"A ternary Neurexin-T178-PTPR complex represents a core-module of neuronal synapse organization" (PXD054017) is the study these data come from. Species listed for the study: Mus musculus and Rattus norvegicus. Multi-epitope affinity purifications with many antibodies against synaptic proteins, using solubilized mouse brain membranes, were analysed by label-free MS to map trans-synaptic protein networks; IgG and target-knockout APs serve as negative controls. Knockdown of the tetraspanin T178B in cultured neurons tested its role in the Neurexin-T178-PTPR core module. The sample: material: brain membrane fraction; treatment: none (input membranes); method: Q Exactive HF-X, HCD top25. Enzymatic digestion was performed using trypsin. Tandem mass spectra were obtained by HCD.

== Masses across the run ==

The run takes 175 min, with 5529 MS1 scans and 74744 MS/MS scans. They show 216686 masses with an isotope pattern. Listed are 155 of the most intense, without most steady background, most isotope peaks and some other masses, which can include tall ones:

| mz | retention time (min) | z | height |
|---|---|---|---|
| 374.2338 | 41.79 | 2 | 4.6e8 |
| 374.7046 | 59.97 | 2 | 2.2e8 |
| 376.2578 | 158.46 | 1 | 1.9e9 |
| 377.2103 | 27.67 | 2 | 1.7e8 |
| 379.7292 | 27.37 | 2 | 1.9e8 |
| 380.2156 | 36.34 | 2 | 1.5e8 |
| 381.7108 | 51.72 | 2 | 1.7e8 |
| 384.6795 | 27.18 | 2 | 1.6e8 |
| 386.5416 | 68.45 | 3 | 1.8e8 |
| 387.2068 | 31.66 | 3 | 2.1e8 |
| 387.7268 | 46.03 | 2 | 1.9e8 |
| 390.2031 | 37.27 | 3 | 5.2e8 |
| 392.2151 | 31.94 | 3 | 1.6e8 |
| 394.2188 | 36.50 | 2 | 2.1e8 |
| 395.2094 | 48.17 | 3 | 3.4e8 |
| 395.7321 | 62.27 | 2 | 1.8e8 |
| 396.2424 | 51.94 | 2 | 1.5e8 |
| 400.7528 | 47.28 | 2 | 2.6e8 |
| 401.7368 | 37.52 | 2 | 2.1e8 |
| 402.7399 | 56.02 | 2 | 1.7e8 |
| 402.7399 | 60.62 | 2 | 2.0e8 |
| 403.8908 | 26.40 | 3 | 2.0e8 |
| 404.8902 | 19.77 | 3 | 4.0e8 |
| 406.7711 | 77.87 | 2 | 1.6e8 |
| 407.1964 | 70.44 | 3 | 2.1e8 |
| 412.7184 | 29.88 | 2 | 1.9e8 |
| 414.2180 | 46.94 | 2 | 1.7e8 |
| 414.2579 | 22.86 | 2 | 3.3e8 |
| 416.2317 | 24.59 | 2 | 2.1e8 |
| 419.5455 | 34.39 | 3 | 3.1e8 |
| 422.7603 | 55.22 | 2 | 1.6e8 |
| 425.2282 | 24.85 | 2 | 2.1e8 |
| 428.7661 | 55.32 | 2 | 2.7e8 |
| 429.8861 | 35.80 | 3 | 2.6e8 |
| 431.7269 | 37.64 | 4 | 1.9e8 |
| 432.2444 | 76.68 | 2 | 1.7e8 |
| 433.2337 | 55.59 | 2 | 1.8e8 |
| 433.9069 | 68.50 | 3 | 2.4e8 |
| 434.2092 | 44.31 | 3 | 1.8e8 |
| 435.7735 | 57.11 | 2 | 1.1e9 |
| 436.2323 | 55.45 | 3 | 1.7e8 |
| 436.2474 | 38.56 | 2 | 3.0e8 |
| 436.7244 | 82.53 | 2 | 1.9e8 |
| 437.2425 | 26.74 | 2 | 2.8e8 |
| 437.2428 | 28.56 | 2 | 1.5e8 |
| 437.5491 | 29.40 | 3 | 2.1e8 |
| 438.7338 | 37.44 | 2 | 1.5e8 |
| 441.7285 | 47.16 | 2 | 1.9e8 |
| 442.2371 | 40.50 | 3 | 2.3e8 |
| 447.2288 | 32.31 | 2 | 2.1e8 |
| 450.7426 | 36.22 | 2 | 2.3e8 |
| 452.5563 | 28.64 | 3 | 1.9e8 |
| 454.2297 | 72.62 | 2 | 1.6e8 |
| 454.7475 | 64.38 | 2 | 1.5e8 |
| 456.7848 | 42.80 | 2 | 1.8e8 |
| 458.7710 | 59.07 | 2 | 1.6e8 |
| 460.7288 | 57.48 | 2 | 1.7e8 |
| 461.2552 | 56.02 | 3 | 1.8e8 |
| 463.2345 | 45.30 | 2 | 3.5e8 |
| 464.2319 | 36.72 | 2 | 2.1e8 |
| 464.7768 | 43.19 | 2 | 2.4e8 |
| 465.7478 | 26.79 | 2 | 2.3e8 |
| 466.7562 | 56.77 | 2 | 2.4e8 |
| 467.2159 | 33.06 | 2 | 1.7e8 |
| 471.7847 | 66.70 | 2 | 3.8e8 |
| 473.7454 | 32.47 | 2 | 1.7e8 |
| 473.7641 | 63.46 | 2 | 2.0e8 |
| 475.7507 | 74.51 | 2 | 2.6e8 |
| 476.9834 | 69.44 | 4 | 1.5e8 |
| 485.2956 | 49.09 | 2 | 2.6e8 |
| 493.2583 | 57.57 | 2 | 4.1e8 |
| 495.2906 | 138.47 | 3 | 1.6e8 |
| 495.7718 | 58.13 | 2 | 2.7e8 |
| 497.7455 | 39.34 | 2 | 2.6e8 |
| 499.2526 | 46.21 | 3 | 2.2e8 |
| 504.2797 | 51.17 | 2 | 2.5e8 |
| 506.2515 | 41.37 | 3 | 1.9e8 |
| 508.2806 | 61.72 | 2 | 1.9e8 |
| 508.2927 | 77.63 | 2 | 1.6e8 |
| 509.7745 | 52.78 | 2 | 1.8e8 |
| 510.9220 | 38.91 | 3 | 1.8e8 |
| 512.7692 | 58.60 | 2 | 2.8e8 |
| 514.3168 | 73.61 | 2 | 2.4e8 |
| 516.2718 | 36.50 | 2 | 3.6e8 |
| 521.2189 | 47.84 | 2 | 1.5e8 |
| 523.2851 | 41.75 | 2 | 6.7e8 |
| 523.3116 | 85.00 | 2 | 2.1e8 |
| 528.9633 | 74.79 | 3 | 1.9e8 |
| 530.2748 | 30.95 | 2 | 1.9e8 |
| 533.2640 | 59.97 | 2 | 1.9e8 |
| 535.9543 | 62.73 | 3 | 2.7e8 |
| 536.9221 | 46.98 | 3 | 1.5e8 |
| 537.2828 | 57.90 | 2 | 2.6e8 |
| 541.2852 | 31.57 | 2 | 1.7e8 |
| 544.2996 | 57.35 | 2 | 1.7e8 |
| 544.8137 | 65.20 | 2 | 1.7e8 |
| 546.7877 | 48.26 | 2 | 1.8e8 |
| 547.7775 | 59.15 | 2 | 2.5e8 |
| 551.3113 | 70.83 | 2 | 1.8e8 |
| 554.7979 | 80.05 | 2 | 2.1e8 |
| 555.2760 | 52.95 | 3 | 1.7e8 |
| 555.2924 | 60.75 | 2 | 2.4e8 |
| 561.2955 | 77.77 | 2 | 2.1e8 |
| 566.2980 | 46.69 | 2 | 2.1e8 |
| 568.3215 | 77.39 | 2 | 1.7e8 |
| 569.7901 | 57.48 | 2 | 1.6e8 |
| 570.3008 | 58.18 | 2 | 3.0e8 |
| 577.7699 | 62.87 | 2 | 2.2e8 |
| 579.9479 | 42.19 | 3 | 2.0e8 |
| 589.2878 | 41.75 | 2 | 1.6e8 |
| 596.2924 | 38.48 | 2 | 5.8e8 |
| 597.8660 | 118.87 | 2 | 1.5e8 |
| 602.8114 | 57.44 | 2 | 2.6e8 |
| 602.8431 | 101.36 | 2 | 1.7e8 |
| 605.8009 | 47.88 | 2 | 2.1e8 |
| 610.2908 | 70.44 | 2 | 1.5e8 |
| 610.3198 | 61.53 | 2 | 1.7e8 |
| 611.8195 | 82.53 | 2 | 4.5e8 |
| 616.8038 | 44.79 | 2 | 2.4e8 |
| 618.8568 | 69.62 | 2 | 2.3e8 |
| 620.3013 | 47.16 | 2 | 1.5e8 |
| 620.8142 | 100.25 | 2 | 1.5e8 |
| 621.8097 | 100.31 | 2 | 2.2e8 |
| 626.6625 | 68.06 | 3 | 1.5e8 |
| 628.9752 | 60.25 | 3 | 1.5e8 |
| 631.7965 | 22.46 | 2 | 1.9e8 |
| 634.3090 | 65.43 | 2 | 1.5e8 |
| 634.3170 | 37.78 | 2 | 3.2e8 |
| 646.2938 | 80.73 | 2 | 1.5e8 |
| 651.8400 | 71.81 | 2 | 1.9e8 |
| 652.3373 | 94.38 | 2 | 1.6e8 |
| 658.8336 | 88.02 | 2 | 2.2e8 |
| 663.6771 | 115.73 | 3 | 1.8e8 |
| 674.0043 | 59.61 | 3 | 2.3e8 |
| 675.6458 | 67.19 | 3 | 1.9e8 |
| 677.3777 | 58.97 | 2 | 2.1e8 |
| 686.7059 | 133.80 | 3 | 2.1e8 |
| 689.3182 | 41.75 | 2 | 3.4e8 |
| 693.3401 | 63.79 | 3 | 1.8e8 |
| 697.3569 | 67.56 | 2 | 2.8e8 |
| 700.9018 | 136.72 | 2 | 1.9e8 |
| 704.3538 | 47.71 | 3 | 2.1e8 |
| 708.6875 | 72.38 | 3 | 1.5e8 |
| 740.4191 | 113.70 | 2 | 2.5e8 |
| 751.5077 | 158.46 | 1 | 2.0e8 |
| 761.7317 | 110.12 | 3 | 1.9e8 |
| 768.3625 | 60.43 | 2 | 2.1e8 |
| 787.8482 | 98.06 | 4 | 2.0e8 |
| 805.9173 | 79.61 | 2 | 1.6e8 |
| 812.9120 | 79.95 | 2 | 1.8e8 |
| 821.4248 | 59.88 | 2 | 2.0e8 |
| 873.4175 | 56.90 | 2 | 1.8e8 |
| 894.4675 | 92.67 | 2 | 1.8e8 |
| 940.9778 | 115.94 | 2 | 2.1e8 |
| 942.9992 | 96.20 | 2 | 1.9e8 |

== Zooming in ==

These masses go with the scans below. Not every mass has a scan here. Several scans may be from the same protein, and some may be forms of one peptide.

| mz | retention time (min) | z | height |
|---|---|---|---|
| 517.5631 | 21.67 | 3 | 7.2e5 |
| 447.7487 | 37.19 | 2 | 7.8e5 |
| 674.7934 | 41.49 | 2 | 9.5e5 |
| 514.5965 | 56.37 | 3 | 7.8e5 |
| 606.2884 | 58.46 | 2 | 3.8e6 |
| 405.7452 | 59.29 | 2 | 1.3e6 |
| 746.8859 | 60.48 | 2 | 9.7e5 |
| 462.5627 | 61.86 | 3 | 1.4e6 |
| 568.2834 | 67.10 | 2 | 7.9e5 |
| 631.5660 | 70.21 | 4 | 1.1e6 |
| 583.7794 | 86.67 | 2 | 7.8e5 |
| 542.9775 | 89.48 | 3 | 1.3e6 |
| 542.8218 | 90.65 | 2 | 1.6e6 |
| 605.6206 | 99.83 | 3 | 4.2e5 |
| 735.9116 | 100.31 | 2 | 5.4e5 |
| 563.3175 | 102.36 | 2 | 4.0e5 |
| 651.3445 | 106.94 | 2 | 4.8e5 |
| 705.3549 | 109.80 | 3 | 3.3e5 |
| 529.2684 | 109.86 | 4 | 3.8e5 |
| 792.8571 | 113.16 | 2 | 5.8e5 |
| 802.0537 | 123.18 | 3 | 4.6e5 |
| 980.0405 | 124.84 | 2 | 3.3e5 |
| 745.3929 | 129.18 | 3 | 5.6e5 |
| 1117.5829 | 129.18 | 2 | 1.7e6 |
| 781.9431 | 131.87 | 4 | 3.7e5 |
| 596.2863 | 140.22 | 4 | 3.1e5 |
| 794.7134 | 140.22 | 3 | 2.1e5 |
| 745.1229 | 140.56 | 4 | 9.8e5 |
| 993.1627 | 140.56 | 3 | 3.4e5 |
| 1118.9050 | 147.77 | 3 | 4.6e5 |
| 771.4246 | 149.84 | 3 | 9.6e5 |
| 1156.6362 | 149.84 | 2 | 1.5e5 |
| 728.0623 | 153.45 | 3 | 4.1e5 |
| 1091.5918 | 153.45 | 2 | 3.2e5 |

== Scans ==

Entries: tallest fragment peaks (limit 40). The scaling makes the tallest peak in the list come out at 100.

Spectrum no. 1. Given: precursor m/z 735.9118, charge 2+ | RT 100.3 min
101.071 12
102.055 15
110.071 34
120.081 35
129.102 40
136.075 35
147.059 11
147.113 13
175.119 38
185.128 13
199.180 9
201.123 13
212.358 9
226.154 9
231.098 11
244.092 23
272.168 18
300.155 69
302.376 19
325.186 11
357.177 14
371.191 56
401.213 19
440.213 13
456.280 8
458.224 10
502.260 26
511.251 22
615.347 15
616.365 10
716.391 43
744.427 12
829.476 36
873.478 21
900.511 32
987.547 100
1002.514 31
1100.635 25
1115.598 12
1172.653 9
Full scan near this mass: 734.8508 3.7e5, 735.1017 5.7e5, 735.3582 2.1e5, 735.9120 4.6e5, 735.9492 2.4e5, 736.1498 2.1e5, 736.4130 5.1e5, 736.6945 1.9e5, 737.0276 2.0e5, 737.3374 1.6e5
Peptide call: ADLAISAITITPER
Chance of being right: 0.98
Other contenders: none found
Peak annotations: 175.119 [y1+]; 401.213 [y3+]; 502.260 [y4+]; 615.347 [y5+]; 716.391 [y6+]; 829.476 [y7+]; 900.511 [y8+]; 987.547 [y9+]; 1100.635 [y10+]; 300.155 [b3+]; 371.191 [b4+]; 185.128 [int(LA)]; 201.123 [int(IS)]; 102.055 [imm(E)]

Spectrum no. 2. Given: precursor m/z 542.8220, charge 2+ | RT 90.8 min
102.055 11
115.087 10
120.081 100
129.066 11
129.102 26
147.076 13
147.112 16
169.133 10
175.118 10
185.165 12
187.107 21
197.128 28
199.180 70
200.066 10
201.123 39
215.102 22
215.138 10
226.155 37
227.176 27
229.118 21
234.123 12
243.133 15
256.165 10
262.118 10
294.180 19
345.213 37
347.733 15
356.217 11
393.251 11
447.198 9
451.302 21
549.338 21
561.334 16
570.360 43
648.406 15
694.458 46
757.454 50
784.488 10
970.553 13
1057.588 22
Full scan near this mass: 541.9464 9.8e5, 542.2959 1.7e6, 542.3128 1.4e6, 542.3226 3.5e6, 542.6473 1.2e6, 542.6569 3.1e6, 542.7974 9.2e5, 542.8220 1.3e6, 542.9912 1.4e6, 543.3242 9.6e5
Peptide call: DVLPVLVSSR
Chance of being right: 0.90
Other contenders: none found
Peak annotations: 175.118 [y1+]; 561.334 [y5+]; 757.454 [y7+]; 215.102 [b2+]; 187.107 [a2+]

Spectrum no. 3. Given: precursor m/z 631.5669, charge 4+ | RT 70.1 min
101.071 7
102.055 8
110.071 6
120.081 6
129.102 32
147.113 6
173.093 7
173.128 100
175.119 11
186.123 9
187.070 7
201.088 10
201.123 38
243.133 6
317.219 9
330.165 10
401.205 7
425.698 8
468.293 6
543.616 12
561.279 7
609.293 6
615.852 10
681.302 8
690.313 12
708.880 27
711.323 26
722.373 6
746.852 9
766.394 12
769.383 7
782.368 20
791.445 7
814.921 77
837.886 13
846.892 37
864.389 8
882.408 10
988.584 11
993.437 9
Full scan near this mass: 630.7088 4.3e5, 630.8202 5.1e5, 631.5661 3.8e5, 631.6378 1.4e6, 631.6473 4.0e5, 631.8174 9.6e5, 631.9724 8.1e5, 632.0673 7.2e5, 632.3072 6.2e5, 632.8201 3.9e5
Peptide call: TAC[Propionamide]HLNPSPDGEAYTLASRPPVR
Chance of being right: 0.35
Other contenders: another sequence or form (0.65)
Peak annotations: 175.119 [y1+]; 186.123 [y3++]; 468.293 [y4+]; 615.852 [y11++]; 708.880 [y13++]; 766.394 [y14++]; 814.921 [y15++]; 543.616 [y15+++]; 173.093 [b2+]; 711.323 [b6+]; 102.055 [imm(E)]; 110.071 [imm(H)]

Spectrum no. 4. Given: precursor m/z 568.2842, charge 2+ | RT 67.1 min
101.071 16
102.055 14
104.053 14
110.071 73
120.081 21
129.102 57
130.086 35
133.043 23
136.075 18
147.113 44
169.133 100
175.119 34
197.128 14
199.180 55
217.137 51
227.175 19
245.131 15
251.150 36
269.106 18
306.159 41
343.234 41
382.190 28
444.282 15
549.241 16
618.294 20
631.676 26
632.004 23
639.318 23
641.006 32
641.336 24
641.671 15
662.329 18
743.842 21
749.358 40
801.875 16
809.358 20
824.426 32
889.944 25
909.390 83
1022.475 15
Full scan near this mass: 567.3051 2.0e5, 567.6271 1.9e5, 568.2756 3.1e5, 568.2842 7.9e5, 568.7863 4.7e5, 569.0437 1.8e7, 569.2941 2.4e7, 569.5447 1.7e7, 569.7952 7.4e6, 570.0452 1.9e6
Peptide call: ILC[Carbamidomethyl]SIQDMR
Chance of being right: 0.99
Other contenders: none found
Peak annotations: 175.119 [y1+]; 306.159 [y2+]; 549.241 [y4+]; 662.329 [y5+]; 749.358 [y6+]; 909.390 [y7+]; 1022.475 [y8+]; 227.175 [b2+]; 199.180 [a2+]; 101.071 [imm(Q)]; 104.053 [imm(M)]; 133.043 [imm(C(cam))]

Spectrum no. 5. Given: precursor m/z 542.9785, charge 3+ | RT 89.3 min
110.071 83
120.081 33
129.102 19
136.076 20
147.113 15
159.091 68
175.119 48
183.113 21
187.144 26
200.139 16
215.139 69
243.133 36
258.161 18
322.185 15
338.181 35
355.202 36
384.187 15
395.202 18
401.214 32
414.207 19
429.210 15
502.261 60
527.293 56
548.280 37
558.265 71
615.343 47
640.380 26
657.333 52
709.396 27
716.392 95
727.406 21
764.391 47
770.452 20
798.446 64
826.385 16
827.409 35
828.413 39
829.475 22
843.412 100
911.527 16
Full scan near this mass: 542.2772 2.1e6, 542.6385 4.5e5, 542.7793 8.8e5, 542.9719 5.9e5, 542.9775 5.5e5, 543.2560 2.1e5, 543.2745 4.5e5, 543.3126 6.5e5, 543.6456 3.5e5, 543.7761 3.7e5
Compared with scan 1, this peptide measures about 156.10 Da heavier. Shared peaks include scan 1's y1+, y3+, y4+, y5+, y6+ and y7+. Moved by the same mass: scan 1's b4+ to 527.293 (b5+ here).
Peptide call: RADLAISAITITPER
Chance of being right: 0.99
Other contenders: none found
Peak annotations: 175.119 [y1+]; 401.214 [y3+]; 502.261 [y4+]; 615.343 [y5+]; 716.392 [y6+]; 829.475 [y7+]; 527.293 [b5+]; 640.380 [b6+]; 727.406 [b7+]; 798.446 [b8+]; 911.527 [b9+]; 384.187 [y3-NH3+]; 709.396 [b7-H2O+]; 355.202 [b7-H2O++]; 770.452 [a8+]

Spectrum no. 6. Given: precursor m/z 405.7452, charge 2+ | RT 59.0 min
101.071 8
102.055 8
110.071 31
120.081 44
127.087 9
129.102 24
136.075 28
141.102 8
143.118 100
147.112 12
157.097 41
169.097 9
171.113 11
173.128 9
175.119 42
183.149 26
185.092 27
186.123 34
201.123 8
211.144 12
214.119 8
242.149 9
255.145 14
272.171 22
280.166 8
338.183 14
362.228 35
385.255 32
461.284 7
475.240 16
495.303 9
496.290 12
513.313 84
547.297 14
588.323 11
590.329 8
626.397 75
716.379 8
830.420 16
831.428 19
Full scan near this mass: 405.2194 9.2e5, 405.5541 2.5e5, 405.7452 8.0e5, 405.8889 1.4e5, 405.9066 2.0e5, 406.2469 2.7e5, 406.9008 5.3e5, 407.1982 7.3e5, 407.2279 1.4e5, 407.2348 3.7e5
Peptide call: SPLQLPR
Chance of being right: 0.99
Other contenders: none found
Peak annotations: 175.119 [y1+]; 272.171 [y2+]; 385.255 [y3+]; 513.313 [y4+]; 626.397 [y5+]; 362.228 [y6++]; 185.092 [b2+]; 255.145 [y2-NH3+]; 495.303 [y4-H2O+]; 496.290 [y4-NH3+]; 280.166 [b3-H2O+]; 157.097 [a2+]; 183.149 [int(PL-CO)]; 211.144 [int(PL)]; 242.149 [int(LQ)]; 101.071 [imm(Q)]

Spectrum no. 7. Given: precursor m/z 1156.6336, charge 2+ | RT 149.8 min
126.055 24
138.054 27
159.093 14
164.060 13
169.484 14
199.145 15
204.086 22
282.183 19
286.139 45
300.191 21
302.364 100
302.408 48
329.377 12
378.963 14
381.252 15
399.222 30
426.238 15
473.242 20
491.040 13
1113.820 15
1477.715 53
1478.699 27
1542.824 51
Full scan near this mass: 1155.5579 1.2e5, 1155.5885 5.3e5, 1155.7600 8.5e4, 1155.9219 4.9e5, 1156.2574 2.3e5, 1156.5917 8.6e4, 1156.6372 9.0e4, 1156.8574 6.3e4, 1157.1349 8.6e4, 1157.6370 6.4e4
Peptide call: VVTVLEEPFVMVAENILGQPK
Chance of being right: 0.60
Other contenders: another sequence or form (0.40)
Peak annotations: 1542.824 [y14+]; 199.145 [b2+]; 300.191 [b3+]; 282.183 [b3-H2O+]; 381.252 [b4-H2O+]

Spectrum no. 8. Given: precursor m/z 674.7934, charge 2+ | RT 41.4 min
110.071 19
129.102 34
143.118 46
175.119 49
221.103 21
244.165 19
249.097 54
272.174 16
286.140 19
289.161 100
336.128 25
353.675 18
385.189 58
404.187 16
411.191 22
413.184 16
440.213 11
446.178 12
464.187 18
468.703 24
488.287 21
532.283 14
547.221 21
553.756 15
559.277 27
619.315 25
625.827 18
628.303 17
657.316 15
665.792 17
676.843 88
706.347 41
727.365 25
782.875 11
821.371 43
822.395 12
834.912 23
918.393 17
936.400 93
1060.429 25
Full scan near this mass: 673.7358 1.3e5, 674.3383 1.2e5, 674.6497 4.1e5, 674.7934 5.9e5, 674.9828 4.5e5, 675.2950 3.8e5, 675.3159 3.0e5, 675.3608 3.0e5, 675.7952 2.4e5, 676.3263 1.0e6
Peptide call: [Gln->pyro-Glu]-QMGIDDSSKDNR
Chance of being right: 0.99
Other contenders: none found
Peak annotations: 175.119 [y1+]; 289.161 [y2+]; 404.187 [y3+]; 532.283 [y4+]; 619.315 [y5+]; 706.347 [y6+]; 353.675 [y6++]; 821.371 [y7+]; 411.191 [y7++]; 936.400 [y8+]; 468.703 [y8++]; 553.756 [y10++]; 413.184 [b4+]; 1060.429 [b10+]; 918.393 [y8-H2O+]; 385.189 [a4+]; 665.792 [prec-H2O++]; 286.140 [int(GID)]

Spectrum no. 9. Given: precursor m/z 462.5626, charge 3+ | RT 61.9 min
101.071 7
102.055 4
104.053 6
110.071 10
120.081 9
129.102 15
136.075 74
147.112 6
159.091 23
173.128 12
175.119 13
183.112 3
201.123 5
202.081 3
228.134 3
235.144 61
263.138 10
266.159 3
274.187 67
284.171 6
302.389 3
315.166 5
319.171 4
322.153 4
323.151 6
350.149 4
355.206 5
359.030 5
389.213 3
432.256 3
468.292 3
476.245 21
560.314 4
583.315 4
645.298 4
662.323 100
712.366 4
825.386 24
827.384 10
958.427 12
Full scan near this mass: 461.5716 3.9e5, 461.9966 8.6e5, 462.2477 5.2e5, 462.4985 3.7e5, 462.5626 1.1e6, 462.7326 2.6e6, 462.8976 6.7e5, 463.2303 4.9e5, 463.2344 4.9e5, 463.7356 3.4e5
Peptide call: INSLMDEDIAHK
Chance of being right: 0.90
Other contenders: none found
Peak annotations: 147.112 [y1+]; 284.171 [y2+]; 355.206 [y3+]; 468.292 [y4+]; 583.315 [y5+]; 712.366 [y6+]; 827.384 [y7+]; 958.427 [y8+]; 228.134 [b2+]; 315.166 [b3+]; 129.102 [y1-H2O+]; 266.159 [y2-H2O+]; 102.055 [imm(E)]; 104.053 [imm(M)]; 110.071 [imm(H)]

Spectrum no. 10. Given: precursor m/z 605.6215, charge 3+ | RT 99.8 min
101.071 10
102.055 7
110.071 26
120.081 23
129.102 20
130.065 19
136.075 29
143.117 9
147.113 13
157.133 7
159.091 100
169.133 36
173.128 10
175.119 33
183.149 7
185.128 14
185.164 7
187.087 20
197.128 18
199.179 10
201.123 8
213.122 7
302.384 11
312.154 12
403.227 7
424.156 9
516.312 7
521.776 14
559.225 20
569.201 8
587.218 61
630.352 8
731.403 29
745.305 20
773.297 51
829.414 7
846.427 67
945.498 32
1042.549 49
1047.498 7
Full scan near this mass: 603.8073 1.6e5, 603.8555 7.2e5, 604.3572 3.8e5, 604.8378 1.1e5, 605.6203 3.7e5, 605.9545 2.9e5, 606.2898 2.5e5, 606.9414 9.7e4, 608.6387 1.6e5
Peptide call: HGDGGYWPVDTNLIDR
Chance of being right: 0.99
Other contenders: none found
Peak annotations: 175.119 [y1+]; 403.227 [y3+]; 516.312 [y4+]; 630.352 [y5+]; 731.403 [y6+]; 846.427 [y7+]; 945.498 [y8+]; 1042.549 [y9+]; 521.776 [y9++]; 424.156 [b5+]; 587.218 [b6+]; 773.297 [b7+]; 559.225 [a6+]; 745.305 [a7+]; 169.133 [int(PV-CO)]; 197.128 [int(PV)]; 312.154 [int(PVD)]; 110.071 [imm(H)]; 136.075 [imm(Y)]; 159.091 [imm(W)]

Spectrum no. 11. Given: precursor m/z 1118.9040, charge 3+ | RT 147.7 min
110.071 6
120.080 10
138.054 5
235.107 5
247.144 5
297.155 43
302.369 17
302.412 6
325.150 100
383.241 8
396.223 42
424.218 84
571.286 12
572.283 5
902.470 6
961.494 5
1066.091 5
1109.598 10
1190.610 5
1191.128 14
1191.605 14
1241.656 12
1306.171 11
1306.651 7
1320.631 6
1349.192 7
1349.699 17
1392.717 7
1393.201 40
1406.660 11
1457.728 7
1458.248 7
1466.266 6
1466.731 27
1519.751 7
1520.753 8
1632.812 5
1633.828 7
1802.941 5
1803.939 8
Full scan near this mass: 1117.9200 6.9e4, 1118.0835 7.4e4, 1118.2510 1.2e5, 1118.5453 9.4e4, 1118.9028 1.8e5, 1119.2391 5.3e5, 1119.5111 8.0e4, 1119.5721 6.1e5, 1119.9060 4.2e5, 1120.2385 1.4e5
Peptide call: [Gln->pyro-Glu]-QNVVFSSETYSTLIGLLLSKDDFTQAMHVK
Chance of being right: 0.90
Other contenders: none found
Peak annotations: 383.241 [y3+]; 961.494 [y8+]; 1406.660 [y12+]; 1519.751 [y13+]; 1632.812 [y14+]; 1802.941 [y16+]; 1190.610 [y21++]; 1349.192 [y24++]; 1392.717 [y25++]; 1466.266 [y26++]; 325.150 [b3+]; 424.218 [b4+]; 571.286 [b5+]; 1457.728 [y26-NH3++]; 297.155 [a3+]; 396.223 [a4+]; 235.107 [int(FS)]; 247.144 [int(VF)]; 110.071 [imm(H)]; 120.080 [imm(F)]; 572.283 [b5+ M+1]; 1191.128 [y21++ M+1]; 1349.699 [y24++ M+1]; 1458.248 [y26-NH3++ M+1]; 1520.753 [y13+ M+1]; 1633.828 [y14+ M+1]; 1803.939 [y16+ M+1]

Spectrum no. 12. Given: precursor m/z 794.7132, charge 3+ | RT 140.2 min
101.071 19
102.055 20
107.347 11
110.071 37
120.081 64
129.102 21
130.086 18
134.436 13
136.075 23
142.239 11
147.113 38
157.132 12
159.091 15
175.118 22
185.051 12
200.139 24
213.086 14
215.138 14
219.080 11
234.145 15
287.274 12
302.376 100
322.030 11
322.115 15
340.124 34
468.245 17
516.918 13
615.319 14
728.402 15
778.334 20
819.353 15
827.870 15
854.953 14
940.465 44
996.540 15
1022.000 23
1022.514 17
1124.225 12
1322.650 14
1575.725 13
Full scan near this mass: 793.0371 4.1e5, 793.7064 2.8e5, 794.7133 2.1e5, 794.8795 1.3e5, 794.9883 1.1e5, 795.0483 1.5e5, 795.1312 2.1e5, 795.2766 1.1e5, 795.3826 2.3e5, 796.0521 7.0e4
Peptide call: SDHYFMDRDFLQVIFSFSK
Chance of being right: 0.90
Other contenders: none found
Peak annotations: 147.113 [y1+]; 234.145 [y2+]; 468.245 [y4+]; 615.319 [y5+]; 728.402 [y6+]; 940.465 [y15++]; 1022.000 [y16++]; 340.124 [b3+]; 778.334 [b12++]; 827.870 [b13++]; 129.102 [y1-H2O+]; 130.086 [y1-NH3+]; 322.115 [b3-H2O+]; 819.353 [b13-NH3++]; 101.071 [imm(Q)]; 110.071 [imm(H)]; 120.081 [imm(F)]; 136.075 [imm(Y)]; 1022.514 [y16++ M+1]

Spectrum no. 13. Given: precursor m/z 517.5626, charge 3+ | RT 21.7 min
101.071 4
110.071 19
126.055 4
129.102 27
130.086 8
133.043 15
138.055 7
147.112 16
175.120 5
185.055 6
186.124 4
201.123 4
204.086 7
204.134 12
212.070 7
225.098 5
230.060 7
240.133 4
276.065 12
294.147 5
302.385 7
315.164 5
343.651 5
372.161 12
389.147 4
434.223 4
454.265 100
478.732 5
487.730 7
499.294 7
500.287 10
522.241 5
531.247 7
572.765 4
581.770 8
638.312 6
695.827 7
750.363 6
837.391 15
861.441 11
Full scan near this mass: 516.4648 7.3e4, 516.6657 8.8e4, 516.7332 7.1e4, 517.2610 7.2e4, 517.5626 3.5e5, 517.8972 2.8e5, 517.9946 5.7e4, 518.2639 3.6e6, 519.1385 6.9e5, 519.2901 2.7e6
Peptide call: C[Carbamidomethyl]DLTSHSSTQTEGK
Chance of being right: 0.99
Other contenders: none found
Peak annotations: 147.112 [y1+]; 204.134 [y2+]; 434.223 [y4+]; 750.363 [y7+]; 837.391 [y8+]; 487.730 [y9++]; 531.247 [y10++]; 581.770 [y11++]; 638.312 [y12++]; 695.827 [y13++]; 276.065 [b2+]; 389.147 [b3+]; 129.102 [y1-H2O+]; 130.086 [y1-NH3+]; 186.124 [y2-H2O+]; 315.164 [y3-H2O+]; 522.241 [y10-H2O++]; 572.765 [y11-H2O++]; 133.043 [a1+]; 225.098 [int(SH)]; 101.071 [imm(Q)]; 110.071 [imm(H)]

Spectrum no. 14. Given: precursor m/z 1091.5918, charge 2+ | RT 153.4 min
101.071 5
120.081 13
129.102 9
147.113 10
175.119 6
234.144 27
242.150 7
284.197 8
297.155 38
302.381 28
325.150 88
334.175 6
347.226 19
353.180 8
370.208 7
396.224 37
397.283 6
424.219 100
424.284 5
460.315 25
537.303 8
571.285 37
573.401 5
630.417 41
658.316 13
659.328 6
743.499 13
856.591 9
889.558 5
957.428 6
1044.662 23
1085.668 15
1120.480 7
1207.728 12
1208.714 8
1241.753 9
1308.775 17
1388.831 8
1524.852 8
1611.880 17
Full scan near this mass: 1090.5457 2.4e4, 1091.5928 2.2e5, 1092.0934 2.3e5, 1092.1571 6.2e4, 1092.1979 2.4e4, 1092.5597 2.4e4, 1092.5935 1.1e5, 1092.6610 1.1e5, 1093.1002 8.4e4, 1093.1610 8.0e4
Relative to scan 11, the neutral mass is about 1172.52 Da lighter. Recurring here: that scan's b3+, b4+ and b5+. Moved by the same mass: scan 11's y12+ to 234.144 (y2+ here), y13+ to 347.226 (y3+ here), y16+ to 630.417 (y6+ here).
Peptide call: [Gln->pyro-Glu]-QNVVFSSETYSTLIGLLLSK
Chance of being right: 0.99
Other contenders: none found
Peak annotations: 147.113 [y1+]; 234.144 [y2+]; 347.226 [y3+]; 460.315 [y4+]; 573.401 [y5+]; 630.417 [y6+]; 743.499 [y7+]; 856.591 [y8+]; 1044.662 [y10+]; 1207.728 [y11+]; 1308.775 [y12+]; 1524.852 [y14+]; 1611.880 [y15+]; 325.150 [b3+]; 424.219 [b4+]; 571.285 [b5+]; 658.316 [b6+]; 129.102 [y1-H2O+]; 957.428 [b9-H2O+]; 1120.480 [b10-H2O+]; 297.155 [a3+]; 396.224 [a4+]; 284.197 [int(LIG)]; 334.175 [int(VFS)]; 397.283 [int(LIGL)]; 101.071 [imm(Q)]; 120.081 [imm(F)]; 659.328 [b6+ M+1]; 1208.714 [y11+ M+1]

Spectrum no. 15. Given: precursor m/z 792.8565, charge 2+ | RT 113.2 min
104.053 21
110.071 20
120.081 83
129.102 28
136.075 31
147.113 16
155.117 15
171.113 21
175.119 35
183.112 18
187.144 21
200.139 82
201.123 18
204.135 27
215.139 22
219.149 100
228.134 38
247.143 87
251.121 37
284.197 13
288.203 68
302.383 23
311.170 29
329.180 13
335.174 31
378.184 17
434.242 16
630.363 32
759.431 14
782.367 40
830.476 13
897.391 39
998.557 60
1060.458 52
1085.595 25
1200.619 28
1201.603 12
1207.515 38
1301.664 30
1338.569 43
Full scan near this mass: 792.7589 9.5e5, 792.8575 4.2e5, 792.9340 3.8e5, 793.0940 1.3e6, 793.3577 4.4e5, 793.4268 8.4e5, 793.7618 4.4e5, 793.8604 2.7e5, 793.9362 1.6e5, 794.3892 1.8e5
Peptide call: FVMFYDSEYDIR
Chance of being right: 0.99
Other contenders: none found
Peak annotations: 175.119 [y1+]; 288.203 [y2+]; 782.367 [y6+]; 897.391 [y7+]; 1060.458 [y8+]; 1207.515 [y9+]; 1338.569 [y10+]; 247.143 [b2+]; 378.184 [b3+]; 219.149 [a2+]; 104.053 [imm(M)]; 120.081 [imm(F)]; 136.075 [imm(Y)]
Probably co-isolated: NITLSLVANPSHLEAADPVVMGK, charge 3, m/z 792.76; its peaks: 147.113 [y1+]; 204.135 [y2+]; 228.134 [b2+]; 329.180 [b3+]; 335.174 [y3+]; 434.242 [y4+]; 630.363 [y6+]

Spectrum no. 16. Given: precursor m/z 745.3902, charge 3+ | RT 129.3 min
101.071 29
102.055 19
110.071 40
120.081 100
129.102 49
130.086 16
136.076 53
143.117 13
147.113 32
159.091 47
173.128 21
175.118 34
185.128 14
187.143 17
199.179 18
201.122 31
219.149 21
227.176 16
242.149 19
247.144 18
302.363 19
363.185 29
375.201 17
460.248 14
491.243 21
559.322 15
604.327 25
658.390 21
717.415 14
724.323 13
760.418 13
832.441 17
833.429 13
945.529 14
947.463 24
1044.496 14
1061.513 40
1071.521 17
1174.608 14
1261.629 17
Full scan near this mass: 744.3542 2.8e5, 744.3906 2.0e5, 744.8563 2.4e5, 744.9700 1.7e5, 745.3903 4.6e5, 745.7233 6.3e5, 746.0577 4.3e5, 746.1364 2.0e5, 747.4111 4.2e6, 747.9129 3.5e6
Peptide call: VFQLAVSDLSLNDDILQSEK
Chance of being right: 0.99
Other contenders: none found
Peak annotations: 147.113 [y1+]; 363.185 [y3+]; 491.243 [y4+]; 604.327 [y5+]; 717.415 [y6+]; 832.441 [y7+]; 947.463 [y8+]; 1061.513 [y9+]; 1174.608 [y10+]; 1261.629 [y11+]; 247.144 [b2+]; 375.201 [b3+]; 559.322 [b5+]; 658.390 [b6+]; 129.102 [y1-H2O+]; 130.086 [y1-NH3+]; 1044.496 [y9-NH3+]; 219.149 [a2+]; 173.128 [int(LS-CO)]; 185.128 [int(LA)]; 199.179 [int(IL-CO)]; 201.122 [int(LS)]; 227.176 [int(IL)]; 242.149 [int(QL)]; 460.248 [int(FQLA)]; 101.071 [imm(Q)]; 102.055 [imm(E)]; 120.081 [imm(F)]

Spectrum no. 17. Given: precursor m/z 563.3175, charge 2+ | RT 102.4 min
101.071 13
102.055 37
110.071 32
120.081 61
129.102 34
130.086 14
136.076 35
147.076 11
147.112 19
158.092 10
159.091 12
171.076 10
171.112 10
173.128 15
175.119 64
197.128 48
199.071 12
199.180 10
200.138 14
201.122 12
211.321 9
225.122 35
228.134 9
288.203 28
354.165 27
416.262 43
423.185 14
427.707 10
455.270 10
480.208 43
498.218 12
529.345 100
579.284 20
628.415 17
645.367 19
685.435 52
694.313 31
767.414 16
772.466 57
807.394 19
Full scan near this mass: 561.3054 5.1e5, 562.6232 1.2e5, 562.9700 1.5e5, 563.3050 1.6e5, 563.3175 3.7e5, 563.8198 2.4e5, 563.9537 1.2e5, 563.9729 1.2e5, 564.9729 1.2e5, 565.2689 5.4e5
Peptide call: [Gln->pyro-Glu]-QLESGVLQIR
Chance of being right: 0.99
Other contenders: none found
Peak annotations: 175.119 [y1+]; 288.203 [y2+]; 416.262 [y3+]; 529.345 [y4+]; 628.415 [y5+]; 685.435 [y6+]; 772.466 [y7+]; 225.122 [b2+]; 354.165 [b3+]; 498.218 [b5+]; 158.092 [y1-NH3+]; 423.185 [b4-H2O+]; 480.208 [b5-H2O+]; 197.128 [a2+]; 101.071 [imm(Q)]; 102.055 [imm(E)]
Probably co-isolated: ANRLPTNLLDQFER, charge 3, m/z 562.97; its peaks: 455.270 [b4+]; 579.284 [y4+]; 694.313 [y5+]; 767.414 [b7+]; 807.394 [y6+]

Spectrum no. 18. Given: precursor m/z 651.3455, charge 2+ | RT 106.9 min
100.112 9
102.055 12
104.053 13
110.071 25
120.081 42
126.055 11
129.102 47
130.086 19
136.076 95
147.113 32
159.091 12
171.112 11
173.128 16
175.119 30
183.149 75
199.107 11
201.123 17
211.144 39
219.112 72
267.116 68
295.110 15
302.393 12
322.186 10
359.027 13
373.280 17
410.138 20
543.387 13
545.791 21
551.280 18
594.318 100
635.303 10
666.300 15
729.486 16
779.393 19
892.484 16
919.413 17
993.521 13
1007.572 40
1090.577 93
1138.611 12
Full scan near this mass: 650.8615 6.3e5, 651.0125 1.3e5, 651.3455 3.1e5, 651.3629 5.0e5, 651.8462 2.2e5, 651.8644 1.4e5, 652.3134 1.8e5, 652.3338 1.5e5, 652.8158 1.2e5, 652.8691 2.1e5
Peptide call: YMDYSVGILIK
Chance of being right: 0.99
Other contenders: none found
Peak annotations: 147.113 [y1+]; 373.280 [y3+]; 543.387 [y5+]; 729.486 [y7+]; 1007.572 [y9+]; 1138.611 [y10+]; 295.110 [b2+]; 410.138 [b3+]; 129.102 [y1-H2O+]; 130.086 [y1-NH3+]; 267.116 [a2+]; 104.053 [imm(M)]; 136.076 [imm(Y)]

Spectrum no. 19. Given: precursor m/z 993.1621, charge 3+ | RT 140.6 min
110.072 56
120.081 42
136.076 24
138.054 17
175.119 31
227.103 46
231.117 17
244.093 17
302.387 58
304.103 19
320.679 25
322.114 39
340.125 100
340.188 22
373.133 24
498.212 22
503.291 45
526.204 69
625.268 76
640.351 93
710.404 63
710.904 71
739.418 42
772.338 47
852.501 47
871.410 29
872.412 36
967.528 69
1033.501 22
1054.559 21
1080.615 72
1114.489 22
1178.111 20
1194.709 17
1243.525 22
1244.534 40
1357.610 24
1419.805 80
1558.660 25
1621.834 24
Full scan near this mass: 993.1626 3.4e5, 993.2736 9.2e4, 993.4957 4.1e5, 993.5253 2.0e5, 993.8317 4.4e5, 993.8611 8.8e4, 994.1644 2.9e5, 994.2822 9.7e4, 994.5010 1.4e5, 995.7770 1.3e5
Peptide call: DSHWVFVNEEISDPEILDLVHSALGR
Chance of being right: 0.99
Other contenders: none found
Peak annotations: 175.119 [y1+]; 503.291 [y5+]; 640.351 [y6+]; 320.679 [y6++]; 739.418 [y7+]; 852.501 [y8+]; 967.528 [y9+]; 1080.615 [y10+]; 1419.805 [y13+]; 710.404 [y13++]; 1621.834 [y15+]; 340.125 [b3+]; 526.204 [b4+]; 625.268 [b5+]; 772.338 [b6+]; 871.410 [b7+]; 1114.489 [b9+]; 1243.525 [b10+]; 1558.660 [b13+]; 322.114 [b3-H2O+]; 498.212 [a4+]; 227.103 [int(PE)]; 244.093 [int(NE)]; 340.188 [int(PEI)]; 373.133 [int(NEE)]; 110.072 [imm(H)]; 120.081 [imm(F)]; 710.904 [y13++ M+1]

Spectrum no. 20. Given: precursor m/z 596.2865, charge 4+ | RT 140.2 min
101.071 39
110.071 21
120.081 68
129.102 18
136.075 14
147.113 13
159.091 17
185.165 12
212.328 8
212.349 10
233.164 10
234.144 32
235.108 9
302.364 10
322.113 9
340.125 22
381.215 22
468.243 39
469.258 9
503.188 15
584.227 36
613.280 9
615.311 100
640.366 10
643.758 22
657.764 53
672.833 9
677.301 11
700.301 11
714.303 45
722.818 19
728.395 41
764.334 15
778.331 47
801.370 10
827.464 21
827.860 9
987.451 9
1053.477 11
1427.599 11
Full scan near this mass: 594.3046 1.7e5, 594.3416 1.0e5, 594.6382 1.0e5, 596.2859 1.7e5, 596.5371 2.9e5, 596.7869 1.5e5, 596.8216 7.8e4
Same neutral mass as scan 12, in a different charge state and at about the same time. Shared peaks include that scan's b3+, b12++, b13++, y1+, y2+, y4+, y5+ and y6+.
Peptide call: SDHYFMDRDFLQVIFSFSK
Chance of being right: 0.99
Other contenders: none found
Peak annotations: 147.113 [y1+]; 234.144 [y2+]; 381.215 [y3+]; 468.243 [y4+]; 615.311 [y5+]; 728.395 [y6+]; 827.464 [y7+]; 340.125 [b3+]; 503.188 [b4+]; 584.227 [b9++]; 657.764 [b10++]; 1427.599 [b11+]; 714.303 [b11++]; 778.331 [b12++]; 827.860 [b13++]; 129.102 [y1-H2O+]; 469.258 [y8-H2O++]; 322.113 [b3-H2O+]; 235.108 [int(FS)]; 101.071 [imm(Q)]; 110.071 [imm(H)]; 120.081 [imm(F)]; 136.075 [imm(Y)]

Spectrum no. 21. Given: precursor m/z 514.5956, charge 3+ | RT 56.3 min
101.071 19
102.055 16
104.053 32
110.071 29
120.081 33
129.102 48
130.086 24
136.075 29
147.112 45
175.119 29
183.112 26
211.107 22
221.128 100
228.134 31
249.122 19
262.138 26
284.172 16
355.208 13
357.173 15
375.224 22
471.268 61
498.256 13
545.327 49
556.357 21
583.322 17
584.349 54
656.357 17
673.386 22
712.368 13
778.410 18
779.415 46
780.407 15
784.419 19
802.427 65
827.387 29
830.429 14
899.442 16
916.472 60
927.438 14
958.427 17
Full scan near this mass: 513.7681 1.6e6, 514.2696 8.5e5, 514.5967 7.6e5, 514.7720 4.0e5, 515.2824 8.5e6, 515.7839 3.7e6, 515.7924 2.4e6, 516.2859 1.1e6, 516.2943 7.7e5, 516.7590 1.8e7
Compared with scan 9, this peptide measures about 156.10 Da heavier. The peaks in common include that scan's y1+, y2+, y3+, y5+, y6+, y7+ and y8+. Shifted by that mass: scan 9's b3+ to 471.268 (b4+ here).
Peptide call: RINSLMDEDIAHK
Chance of being right: 0.99
Other contenders: none found
Peak annotations: 147.112 [y1+]; 284.172 [y2+]; 355.208 [y3+]; 583.322 [y5+]; 712.368 [y6+]; 827.387 [y7+]; 958.427 [y8+]; 471.268 [b4+]; 584.349 [b5+]; 830.429 [b7+]; 129.102 [y1-H2O+]; 130.086 [y1-NH3+]; 556.357 [a5+]; 802.427 [a7+]; 102.055 [imm(E)]; 104.053 [imm(M)]; 110.071 [imm(H)]

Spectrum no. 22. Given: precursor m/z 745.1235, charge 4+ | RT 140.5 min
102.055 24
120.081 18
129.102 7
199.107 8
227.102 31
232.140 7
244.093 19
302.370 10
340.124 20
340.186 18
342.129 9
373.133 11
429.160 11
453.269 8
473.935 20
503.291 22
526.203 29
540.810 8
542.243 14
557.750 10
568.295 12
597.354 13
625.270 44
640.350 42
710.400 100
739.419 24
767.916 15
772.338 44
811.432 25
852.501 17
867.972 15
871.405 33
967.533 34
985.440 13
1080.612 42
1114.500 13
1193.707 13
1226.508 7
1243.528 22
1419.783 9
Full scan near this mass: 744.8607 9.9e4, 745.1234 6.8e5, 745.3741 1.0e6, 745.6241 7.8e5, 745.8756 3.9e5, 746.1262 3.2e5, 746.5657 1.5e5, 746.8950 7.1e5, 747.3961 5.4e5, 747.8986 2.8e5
Same neutral mass as scan 19, in a different charge state and at about the same time. Recurring here: scan 19's y5+, y6+, y7+, y8+, y9+, y10+, y13+ and y13++.
Peptide call: DSHWVFVNEEISDPEILDLVHSALGR
Chance of being right: 0.99
Other contenders: none found
Peak annotations: 232.140 [y2+]; 503.291 [y5+]; 640.350 [y6+]; 739.419 [y7+]; 852.501 [y8+]; 967.533 [y9+]; 1080.612 [y10+]; 540.810 [y10++]; 1193.707 [y11+]; 597.354 [y11++]; 1419.783 [y13+]; 710.400 [y13++]; 473.935 [y13+++]; 767.916 [y14++]; 811.432 [y15++]; 867.972 [y16++]; 340.124 [b3+]; 526.203 [b4+]; 625.270 [b5+]; 772.338 [b6+]; 871.405 [b7+]; 985.440 [b8+]; 1114.500 [b9+]; 557.750 [b9++]; 1243.528 [b10+]; 1226.508 [b10-NH3+]; 199.107 [int(PE-CO)]; 227.102 [int(PE)]; 244.093 [int(NE)]; 340.186 [int(PEI)]; 342.129 [int(DPE)]; 373.133 [int(NEE)]; 429.160 [int(SDPE)]; 453.269 [int(PEIL)]; 568.295 [int(PEILD)]; 102.055 [imm(E)]; 120.081 [imm(F)]

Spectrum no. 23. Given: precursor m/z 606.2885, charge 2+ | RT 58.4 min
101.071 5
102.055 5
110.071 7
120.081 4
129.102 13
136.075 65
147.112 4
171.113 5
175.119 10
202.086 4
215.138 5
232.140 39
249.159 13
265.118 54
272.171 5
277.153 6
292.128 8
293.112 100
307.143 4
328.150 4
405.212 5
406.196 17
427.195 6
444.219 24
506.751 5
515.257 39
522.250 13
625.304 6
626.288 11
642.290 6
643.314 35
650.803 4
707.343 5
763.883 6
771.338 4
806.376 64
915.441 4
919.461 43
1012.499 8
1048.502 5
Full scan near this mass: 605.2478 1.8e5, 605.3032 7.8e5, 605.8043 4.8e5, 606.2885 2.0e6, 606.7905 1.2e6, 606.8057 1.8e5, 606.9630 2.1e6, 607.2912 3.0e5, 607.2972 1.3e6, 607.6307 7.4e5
Peptide call: YEIYQAPDGR
Chance of being right: 0.99
Other contenders: none found
Peak annotations: 175.119 [y1+]; 232.140 [y2+]; 444.219 [y4+]; 515.257 [y5+]; 643.314 [y6+]; 806.376 [y7+]; 919.461 [y8+]; 1048.502 [y9+]; 293.112 [b2+]; 406.196 [b3+]; 427.195 [y4-NH3+]; 625.304 [y6-H2O+]; 626.288 [y6-NH3+]; 265.118 [a2+]; 249.159 [int(IY-CO)]; 277.153 [int(IY)]; 292.128 [int(YQ)]; 405.212 [int(IYQ)]; 101.071 [imm(Q)]; 102.055 [imm(E)]; 136.075 [imm(Y)]

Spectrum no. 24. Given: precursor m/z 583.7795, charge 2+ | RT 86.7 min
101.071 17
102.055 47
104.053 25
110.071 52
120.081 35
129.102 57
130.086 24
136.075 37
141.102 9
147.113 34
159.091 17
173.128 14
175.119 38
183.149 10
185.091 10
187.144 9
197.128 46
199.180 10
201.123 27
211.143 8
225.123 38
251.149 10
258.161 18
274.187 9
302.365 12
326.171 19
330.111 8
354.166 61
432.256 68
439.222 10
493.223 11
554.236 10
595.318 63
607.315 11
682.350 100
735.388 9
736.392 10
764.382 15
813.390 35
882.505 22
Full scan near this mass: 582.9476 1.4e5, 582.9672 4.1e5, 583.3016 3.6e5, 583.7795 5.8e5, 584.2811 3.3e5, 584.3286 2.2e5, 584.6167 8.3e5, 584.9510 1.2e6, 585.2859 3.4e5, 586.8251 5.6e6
Peptide call: [Gln->pyro-Glu]-QLEMSYGTVR
Chance of being right: 0.99
Other contenders: none found
Peak annotations: 175.119 [y1+]; 274.187 [y2+]; 432.256 [y4+]; 595.318 [y5+]; 682.350 [y6+]; 813.390 [y7+]; 225.123 [b2+]; 354.166 [b3+]; 197.128 [a2+]; 326.171 [a3+]; 173.128 [int(TV-CO)]; 201.123 [int(TV)]; 101.071 [imm(Q)]; 102.055 [imm(E)]; 104.053 [imm(M)]; 136.075 [imm(Y)]

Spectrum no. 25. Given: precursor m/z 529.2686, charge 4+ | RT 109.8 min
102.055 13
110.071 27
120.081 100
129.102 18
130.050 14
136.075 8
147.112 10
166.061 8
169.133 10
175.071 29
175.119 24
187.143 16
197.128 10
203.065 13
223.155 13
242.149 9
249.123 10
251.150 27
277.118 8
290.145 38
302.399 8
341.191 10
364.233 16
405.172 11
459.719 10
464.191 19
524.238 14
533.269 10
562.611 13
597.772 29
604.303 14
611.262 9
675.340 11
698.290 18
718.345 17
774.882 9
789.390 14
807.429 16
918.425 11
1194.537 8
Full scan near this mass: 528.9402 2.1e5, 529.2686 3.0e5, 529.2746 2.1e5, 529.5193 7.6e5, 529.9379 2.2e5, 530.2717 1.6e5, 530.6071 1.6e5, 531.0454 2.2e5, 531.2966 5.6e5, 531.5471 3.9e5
Peptide call: DSIIHIGAIFEENAAKDDR
Chance of being right: 0.99
Other contenders: none found
Peak annotations: 175.119 [y1+]; 290.145 [y2+]; 405.172 [y3+]; 533.269 [y4+]; 604.303 [y5+]; 675.340 [y6+]; 789.390 [y7+]; 918.425 [y8+]; 459.719 [y8++]; 524.238 [y9++]; 1194.537 [y10+]; 597.772 [y10++]; 718.345 [y13++]; 774.882 [y14++]; 562.611 [y15+++]; 203.065 [b2+]; 807.429 [b8+]; 175.071 [a2+]; 223.155 [int(IH-CO)]; 242.149 [int(IGA)]; 249.123 [int(FE-CO)]; 251.150 [int(IH)]; 277.118 [int(FE)]; 364.233 [int(IIH)]; 102.055 [imm(E)]; 110.071 [imm(H)]; 120.081 [imm(F)]

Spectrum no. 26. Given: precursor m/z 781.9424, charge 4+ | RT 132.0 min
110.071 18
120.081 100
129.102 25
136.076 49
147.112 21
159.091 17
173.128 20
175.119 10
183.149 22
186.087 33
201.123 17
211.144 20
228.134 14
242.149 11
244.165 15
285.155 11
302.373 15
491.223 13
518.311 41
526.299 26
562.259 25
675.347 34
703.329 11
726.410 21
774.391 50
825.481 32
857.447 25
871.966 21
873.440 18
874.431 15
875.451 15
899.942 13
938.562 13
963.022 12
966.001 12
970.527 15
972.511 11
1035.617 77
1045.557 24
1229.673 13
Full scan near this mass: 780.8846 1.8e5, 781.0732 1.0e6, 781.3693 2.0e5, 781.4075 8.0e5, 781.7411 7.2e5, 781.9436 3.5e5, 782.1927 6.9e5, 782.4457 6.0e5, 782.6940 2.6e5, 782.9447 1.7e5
Peptide call: [Gln->pyro-Glu]-QLHEAIVTLGLAKPSSNISFPLVTVHLEK
Chance of being right: 0.99
Other contenders: none found
Peak annotations: 147.112 [y1+]; 526.299 [y4+]; 726.410 [y6+]; 825.481 [y7+]; 938.562 [y8+]; 1035.617 [y9+]; 518.311 [y9++]; 491.223 [b4+]; 562.259 [b5+]; 675.347 [b6+]; 875.451 [b8+]; 1045.557 [b10+]; 1229.673 [b12+]; 871.966 [b17++]; 129.102 [y1-H2O+]; 857.447 [b8-H2O+]; 970.527 [b9-H2O+]; 963.022 [b19-H2O++]; 173.128 [int(VT-CO)]; 183.149 [int(PL-CO)]; 201.123 [int(VT)]; 211.144 [int(PL)]; 228.134 [int(NI)]; 242.149 [int(GLA)]; 110.071 [imm(H)]; 120.081 [imm(F)]

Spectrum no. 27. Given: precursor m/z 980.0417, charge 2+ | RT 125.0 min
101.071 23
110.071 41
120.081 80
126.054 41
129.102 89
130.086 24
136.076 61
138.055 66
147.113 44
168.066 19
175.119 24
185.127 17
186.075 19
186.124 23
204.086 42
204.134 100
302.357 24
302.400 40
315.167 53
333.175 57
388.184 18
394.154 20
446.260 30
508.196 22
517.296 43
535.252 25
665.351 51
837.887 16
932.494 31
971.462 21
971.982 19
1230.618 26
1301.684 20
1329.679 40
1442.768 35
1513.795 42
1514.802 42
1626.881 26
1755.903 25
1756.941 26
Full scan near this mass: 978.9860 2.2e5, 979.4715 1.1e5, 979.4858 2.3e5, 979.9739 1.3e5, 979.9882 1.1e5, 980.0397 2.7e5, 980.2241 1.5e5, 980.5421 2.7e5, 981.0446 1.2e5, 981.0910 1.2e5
Peptide call: [Gln->pyro-Glu]-QLYFLQRPSNVIAIEGK
Chance of being right: 0.99
Other contenders: none found
Peak annotations: 147.113 [y1+]; 204.134 [y2+]; 333.175 [y3+]; 446.260 [y4+]; 517.296 [y5+]; 388.184 [b3+]; 535.252 [b4+]; 932.494 [b7+]; 1230.618 [b10+]; 1329.679 [b11+]; 665.351 [b11++]; 1442.768 [b12+]; 1513.795 [b13+]; 1626.881 [b14+]; 1755.903 [b15+]; 129.102 [y1-H2O+]; 130.086 [y1-NH3+]; 186.124 [y2-H2O+]; 315.167 [y3-H2O+]; 1301.684 [a11+]; 185.127 [int(IA)]; 101.071 [imm(Q)]; 120.081 [imm(F)]; 136.076 [imm(Y)]; 1514.802 [b13+ M+1]

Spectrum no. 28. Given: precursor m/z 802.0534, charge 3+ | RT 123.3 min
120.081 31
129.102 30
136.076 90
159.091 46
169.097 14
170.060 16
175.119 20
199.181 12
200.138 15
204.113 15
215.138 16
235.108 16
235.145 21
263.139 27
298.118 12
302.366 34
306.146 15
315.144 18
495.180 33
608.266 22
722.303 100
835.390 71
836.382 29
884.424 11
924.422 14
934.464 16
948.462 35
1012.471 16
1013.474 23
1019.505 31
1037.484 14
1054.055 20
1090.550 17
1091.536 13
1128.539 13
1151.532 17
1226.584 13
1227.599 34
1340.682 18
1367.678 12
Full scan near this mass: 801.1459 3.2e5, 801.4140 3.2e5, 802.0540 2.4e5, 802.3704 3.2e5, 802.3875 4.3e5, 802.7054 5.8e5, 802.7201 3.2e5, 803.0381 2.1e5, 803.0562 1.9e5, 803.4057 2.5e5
Peptide call: AKYESDMVIGGYAALINLC[Carbamidomethyl]C[Carbamidomethyl]R
Chance of being right: 0.99
Other contenders: none found
Peak annotations: 175.119 [y1+]; 495.180 [y3+]; 608.266 [y4+]; 722.303 [y5+]; 835.390 [y6+]; 948.462 [y7+]; 1019.505 [y8+]; 1090.550 [y9+]; 1367.678 [y12+]; 200.138 [b2+]; 924.422 [b8+]; 1037.484 [b9+]; 1151.532 [b11+]; 1012.471 [y18-H2O++]; 235.108 [int(YA)]; 306.146 [int(YAA)]; 136.076 [imm(Y)]; 836.382 [y6+ M+1]; 1091.536 [y9+ M+1]

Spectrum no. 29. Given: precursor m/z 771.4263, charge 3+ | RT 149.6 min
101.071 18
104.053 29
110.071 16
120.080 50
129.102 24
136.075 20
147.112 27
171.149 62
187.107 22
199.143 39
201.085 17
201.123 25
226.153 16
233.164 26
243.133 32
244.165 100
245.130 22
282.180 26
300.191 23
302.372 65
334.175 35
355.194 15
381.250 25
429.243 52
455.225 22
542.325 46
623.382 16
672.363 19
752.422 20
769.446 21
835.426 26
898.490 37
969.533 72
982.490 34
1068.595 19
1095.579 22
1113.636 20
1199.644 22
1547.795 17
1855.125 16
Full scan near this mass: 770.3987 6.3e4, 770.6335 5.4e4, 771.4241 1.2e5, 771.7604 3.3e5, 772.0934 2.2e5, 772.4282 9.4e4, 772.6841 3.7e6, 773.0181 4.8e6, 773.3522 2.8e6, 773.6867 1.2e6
Peptide call: VVTVLEEPFVMVAENILGQPK
Chance of being right: 0.99
Other contenders: none found
Peak annotations: 147.112 [y1+]; 244.165 [y2+]; 429.243 [y4+]; 542.325 [y5+]; 769.446 [y7+]; 898.490 [y8+]; 969.533 [y9+]; 1068.595 [y10+]; 1199.644 [y11+]; 199.143 [b2+]; 300.191 [b3+]; 1113.636 [b10+]; 129.102 [y1-H2O+]; 226.153 [y2-H2O+]; 355.194 [y3-NH3+]; 282.180 [b3-H2O+]; 381.250 [b4-H2O+]; 623.382 [b6-H2O+]; 752.422 [b7-H2O+]; 1095.579 [b10-H2O+]; 171.149 [a2+]; 201.085 [int(AE)]; 201.123 [int(VT)]; 243.133 [int(LE)]; 245.130 [int(PF)]; 101.071 [imm(Q)]; 104.053 [imm(M)]; 120.080 [imm(F)]

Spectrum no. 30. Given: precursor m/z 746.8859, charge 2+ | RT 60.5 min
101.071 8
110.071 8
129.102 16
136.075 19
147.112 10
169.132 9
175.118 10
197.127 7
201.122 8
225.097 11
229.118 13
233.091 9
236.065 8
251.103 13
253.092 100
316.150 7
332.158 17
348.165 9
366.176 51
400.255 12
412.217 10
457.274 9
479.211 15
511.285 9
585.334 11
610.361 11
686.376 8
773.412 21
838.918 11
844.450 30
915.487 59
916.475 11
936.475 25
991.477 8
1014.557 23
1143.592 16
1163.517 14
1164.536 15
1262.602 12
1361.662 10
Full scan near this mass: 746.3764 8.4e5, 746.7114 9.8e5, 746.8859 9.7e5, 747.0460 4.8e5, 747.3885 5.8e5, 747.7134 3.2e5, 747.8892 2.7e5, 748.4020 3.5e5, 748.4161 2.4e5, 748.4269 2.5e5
Peptide call: YSVEVAASTGAGPGVK
Chance of being right: 0.99
Other contenders: none found
Peak annotations: 147.112 [y1+]; 400.255 [y4+]; 457.274 [y5+]; 585.334 [y7+]; 686.376 [y8+]; 773.412 [y9+]; 844.450 [y10+]; 915.487 [y11+]; 1014.557 [y12+]; 1143.592 [y13+]; 251.103 [b2+]; 479.211 [b4+]; 129.102 [y1-H2O+]; 511.285 [y6-NH3+]; 233.091 [b2-H2O+]; 332.158 [b3-H2O+]; 201.122 [int(VE-CO)]; 229.118 [int(VE)]; 316.150 [int(SVE)]; 136.075 [imm(Y)]; 916.475 [y11+ M+1]
Probably co-isolated: DHLPVSQVVVGDTDRQGSEAK, charge 3, m/z 746.38; its peaks: 253.092 [b2+]; 366.176 [b3+]; 991.477 [y9+]; 1163.517 [y11+]; 1262.602 [y12+]; 1361.662 [y13+]

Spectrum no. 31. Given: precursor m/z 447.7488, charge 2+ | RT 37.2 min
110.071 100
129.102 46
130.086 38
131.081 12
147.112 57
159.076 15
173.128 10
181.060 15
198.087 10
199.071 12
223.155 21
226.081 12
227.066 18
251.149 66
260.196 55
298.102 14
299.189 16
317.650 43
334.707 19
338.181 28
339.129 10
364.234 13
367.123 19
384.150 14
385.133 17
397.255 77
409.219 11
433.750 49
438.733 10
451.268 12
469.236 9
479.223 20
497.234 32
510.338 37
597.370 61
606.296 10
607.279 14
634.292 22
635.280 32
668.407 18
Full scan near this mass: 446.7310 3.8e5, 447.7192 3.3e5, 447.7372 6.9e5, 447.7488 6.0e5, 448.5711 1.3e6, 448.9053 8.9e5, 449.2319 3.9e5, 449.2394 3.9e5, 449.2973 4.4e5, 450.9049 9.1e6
Peptide call: unknown

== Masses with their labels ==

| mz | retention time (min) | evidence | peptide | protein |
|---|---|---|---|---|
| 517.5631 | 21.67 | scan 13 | C[Carbamidomethyl]DLTSHSSTQTEGK | Grid1 |
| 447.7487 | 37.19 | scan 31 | no label | - |
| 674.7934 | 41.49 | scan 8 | [Gln->pyro-Glu]-QMGIDDSSKDNR | Adcy6 |
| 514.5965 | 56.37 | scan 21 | RINSLMDEDIAHK | Grid1 |
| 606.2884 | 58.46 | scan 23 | YEIYQAPDGR | Grid1 |
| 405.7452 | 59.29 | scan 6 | SPLQLPR | Sez6 |
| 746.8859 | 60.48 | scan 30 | YSVEVAASTGAGPGVK | Robo1 |
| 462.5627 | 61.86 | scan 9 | INSLMDEDIAHK | Grid1 |
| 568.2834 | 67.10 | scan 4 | ILC[Carbamidomethyl]SIQDMR | Ephb3 |
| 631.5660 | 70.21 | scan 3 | TAC[Propionamide]HLNPSPDGEAYTLASRPPVR (only a guess) | Grid1, if the peptide is right |
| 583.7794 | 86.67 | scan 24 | [Gln->pyro-Glu]-QLEMSYGTVR | Grid1 |
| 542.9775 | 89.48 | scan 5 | RADLAISAITITPER | Grid1 |
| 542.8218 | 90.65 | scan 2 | DVLPVLVSSR | Dcc |
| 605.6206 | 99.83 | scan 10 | HGDGGYWPVDTNLIDR | Dcc |
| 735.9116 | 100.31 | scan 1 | ADLAISAITITPER | Grid1 |
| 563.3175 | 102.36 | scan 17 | [Gln->pyro-Glu]-QLESGVLQIR | Robo1 |
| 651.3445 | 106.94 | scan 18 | YMDYSVGILIK | Grid1 |
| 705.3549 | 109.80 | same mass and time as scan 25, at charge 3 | DSIIHIGAIFEENAAKDDR | Grid1 |
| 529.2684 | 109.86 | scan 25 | DSIIHIGAIFEENAAKDDR | Grid1 |
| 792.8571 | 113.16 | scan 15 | FVMFYDSEYDIR | Grid1 |
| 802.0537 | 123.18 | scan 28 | AKYESDMVIGGYAALINLC[Carbamidomethyl]C[Carbamidomethyl]R | Lrpprc |
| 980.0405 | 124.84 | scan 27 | [Gln->pyro-Glu]-QLYFLQRPSNVIAIEGK | Dcc |
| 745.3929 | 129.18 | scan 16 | VFQLAVSDLSLNDDILQSEK | Grid1 |
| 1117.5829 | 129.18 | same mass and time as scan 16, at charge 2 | VFQLAVSDLSLNDDILQSEK | Grid1 |
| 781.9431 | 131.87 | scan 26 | [Gln->pyro-Glu]-QLHEAIVTLGLAKPSSNISFPLVTVHLEK | Lrpprc |
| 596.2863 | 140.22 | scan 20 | SDHYFMDRDFLQVIFSFSK | Lrpprc |
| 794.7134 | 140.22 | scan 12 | SDHYFMDRDFLQVIFSFSK | Lrpprc |
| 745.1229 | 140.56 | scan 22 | DSHWVFVNEEISDPEILDLVHSALGR | Grid1 |
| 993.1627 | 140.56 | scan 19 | DSHWVFVNEEISDPEILDLVHSALGR | Grid1 |
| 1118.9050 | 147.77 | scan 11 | [Gln->pyro-Glu]-QNVVFSSETYSTLIGLLLSKDDFTQAMHVK | Lrpprc |
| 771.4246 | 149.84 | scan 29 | VVTVLEEPFVMVAENILGQPK | Grid1 |
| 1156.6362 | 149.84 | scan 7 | VVTVLEEPFVMVAENILGQPK (uncertain) | Grid1, if the peptide is right |
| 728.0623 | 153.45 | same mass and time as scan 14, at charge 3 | [Gln->pyro-Glu]-QNVVFSSETYSTLIGLLLSK | Lrpprc |
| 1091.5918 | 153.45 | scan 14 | [Gln->pyro-Glu]-QNVVFSSETYSTLIGLLLSK | Lrpprc |

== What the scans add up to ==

- Scans 1, 5, 9, 13, 15, 16, 18, 19, 21, 22, 23, 24, 25 and 29: 13 peptides of Glutamate receptor ionotropic, delta-1 (Grid1, Q61627). These scans cover residues 21-59, 165-176, 252-277, 441-461, 482-491, 512-526, 536-546, 674-683, 811-824 and 879-891 of its 1009 residues. Scans 3 and 7 may belong here too.
- Scans 2, 10 and 27: 3 peptides of Netrin receptor DCC (Dcc, P70211). These scans cover residues 239-255, 434-443 and 1057-1072 of its 1447 residues.
- Scans 11, 12, 14, 20, 26 and 28: 5 peptides of Leucine-rich PPR motif-containing protein, mitochondrial (Lrpprc, Q6PB66). These scans cover residues 295-313, 702-722, 806-834 and 1060-1089 of its 1392 residues.
- Scans 17 and 30: 2 peptides of Roundabout homolog 1 (Robo1, O89026). These scans cover residues 465-474 and 809-824 of its 1612 residues.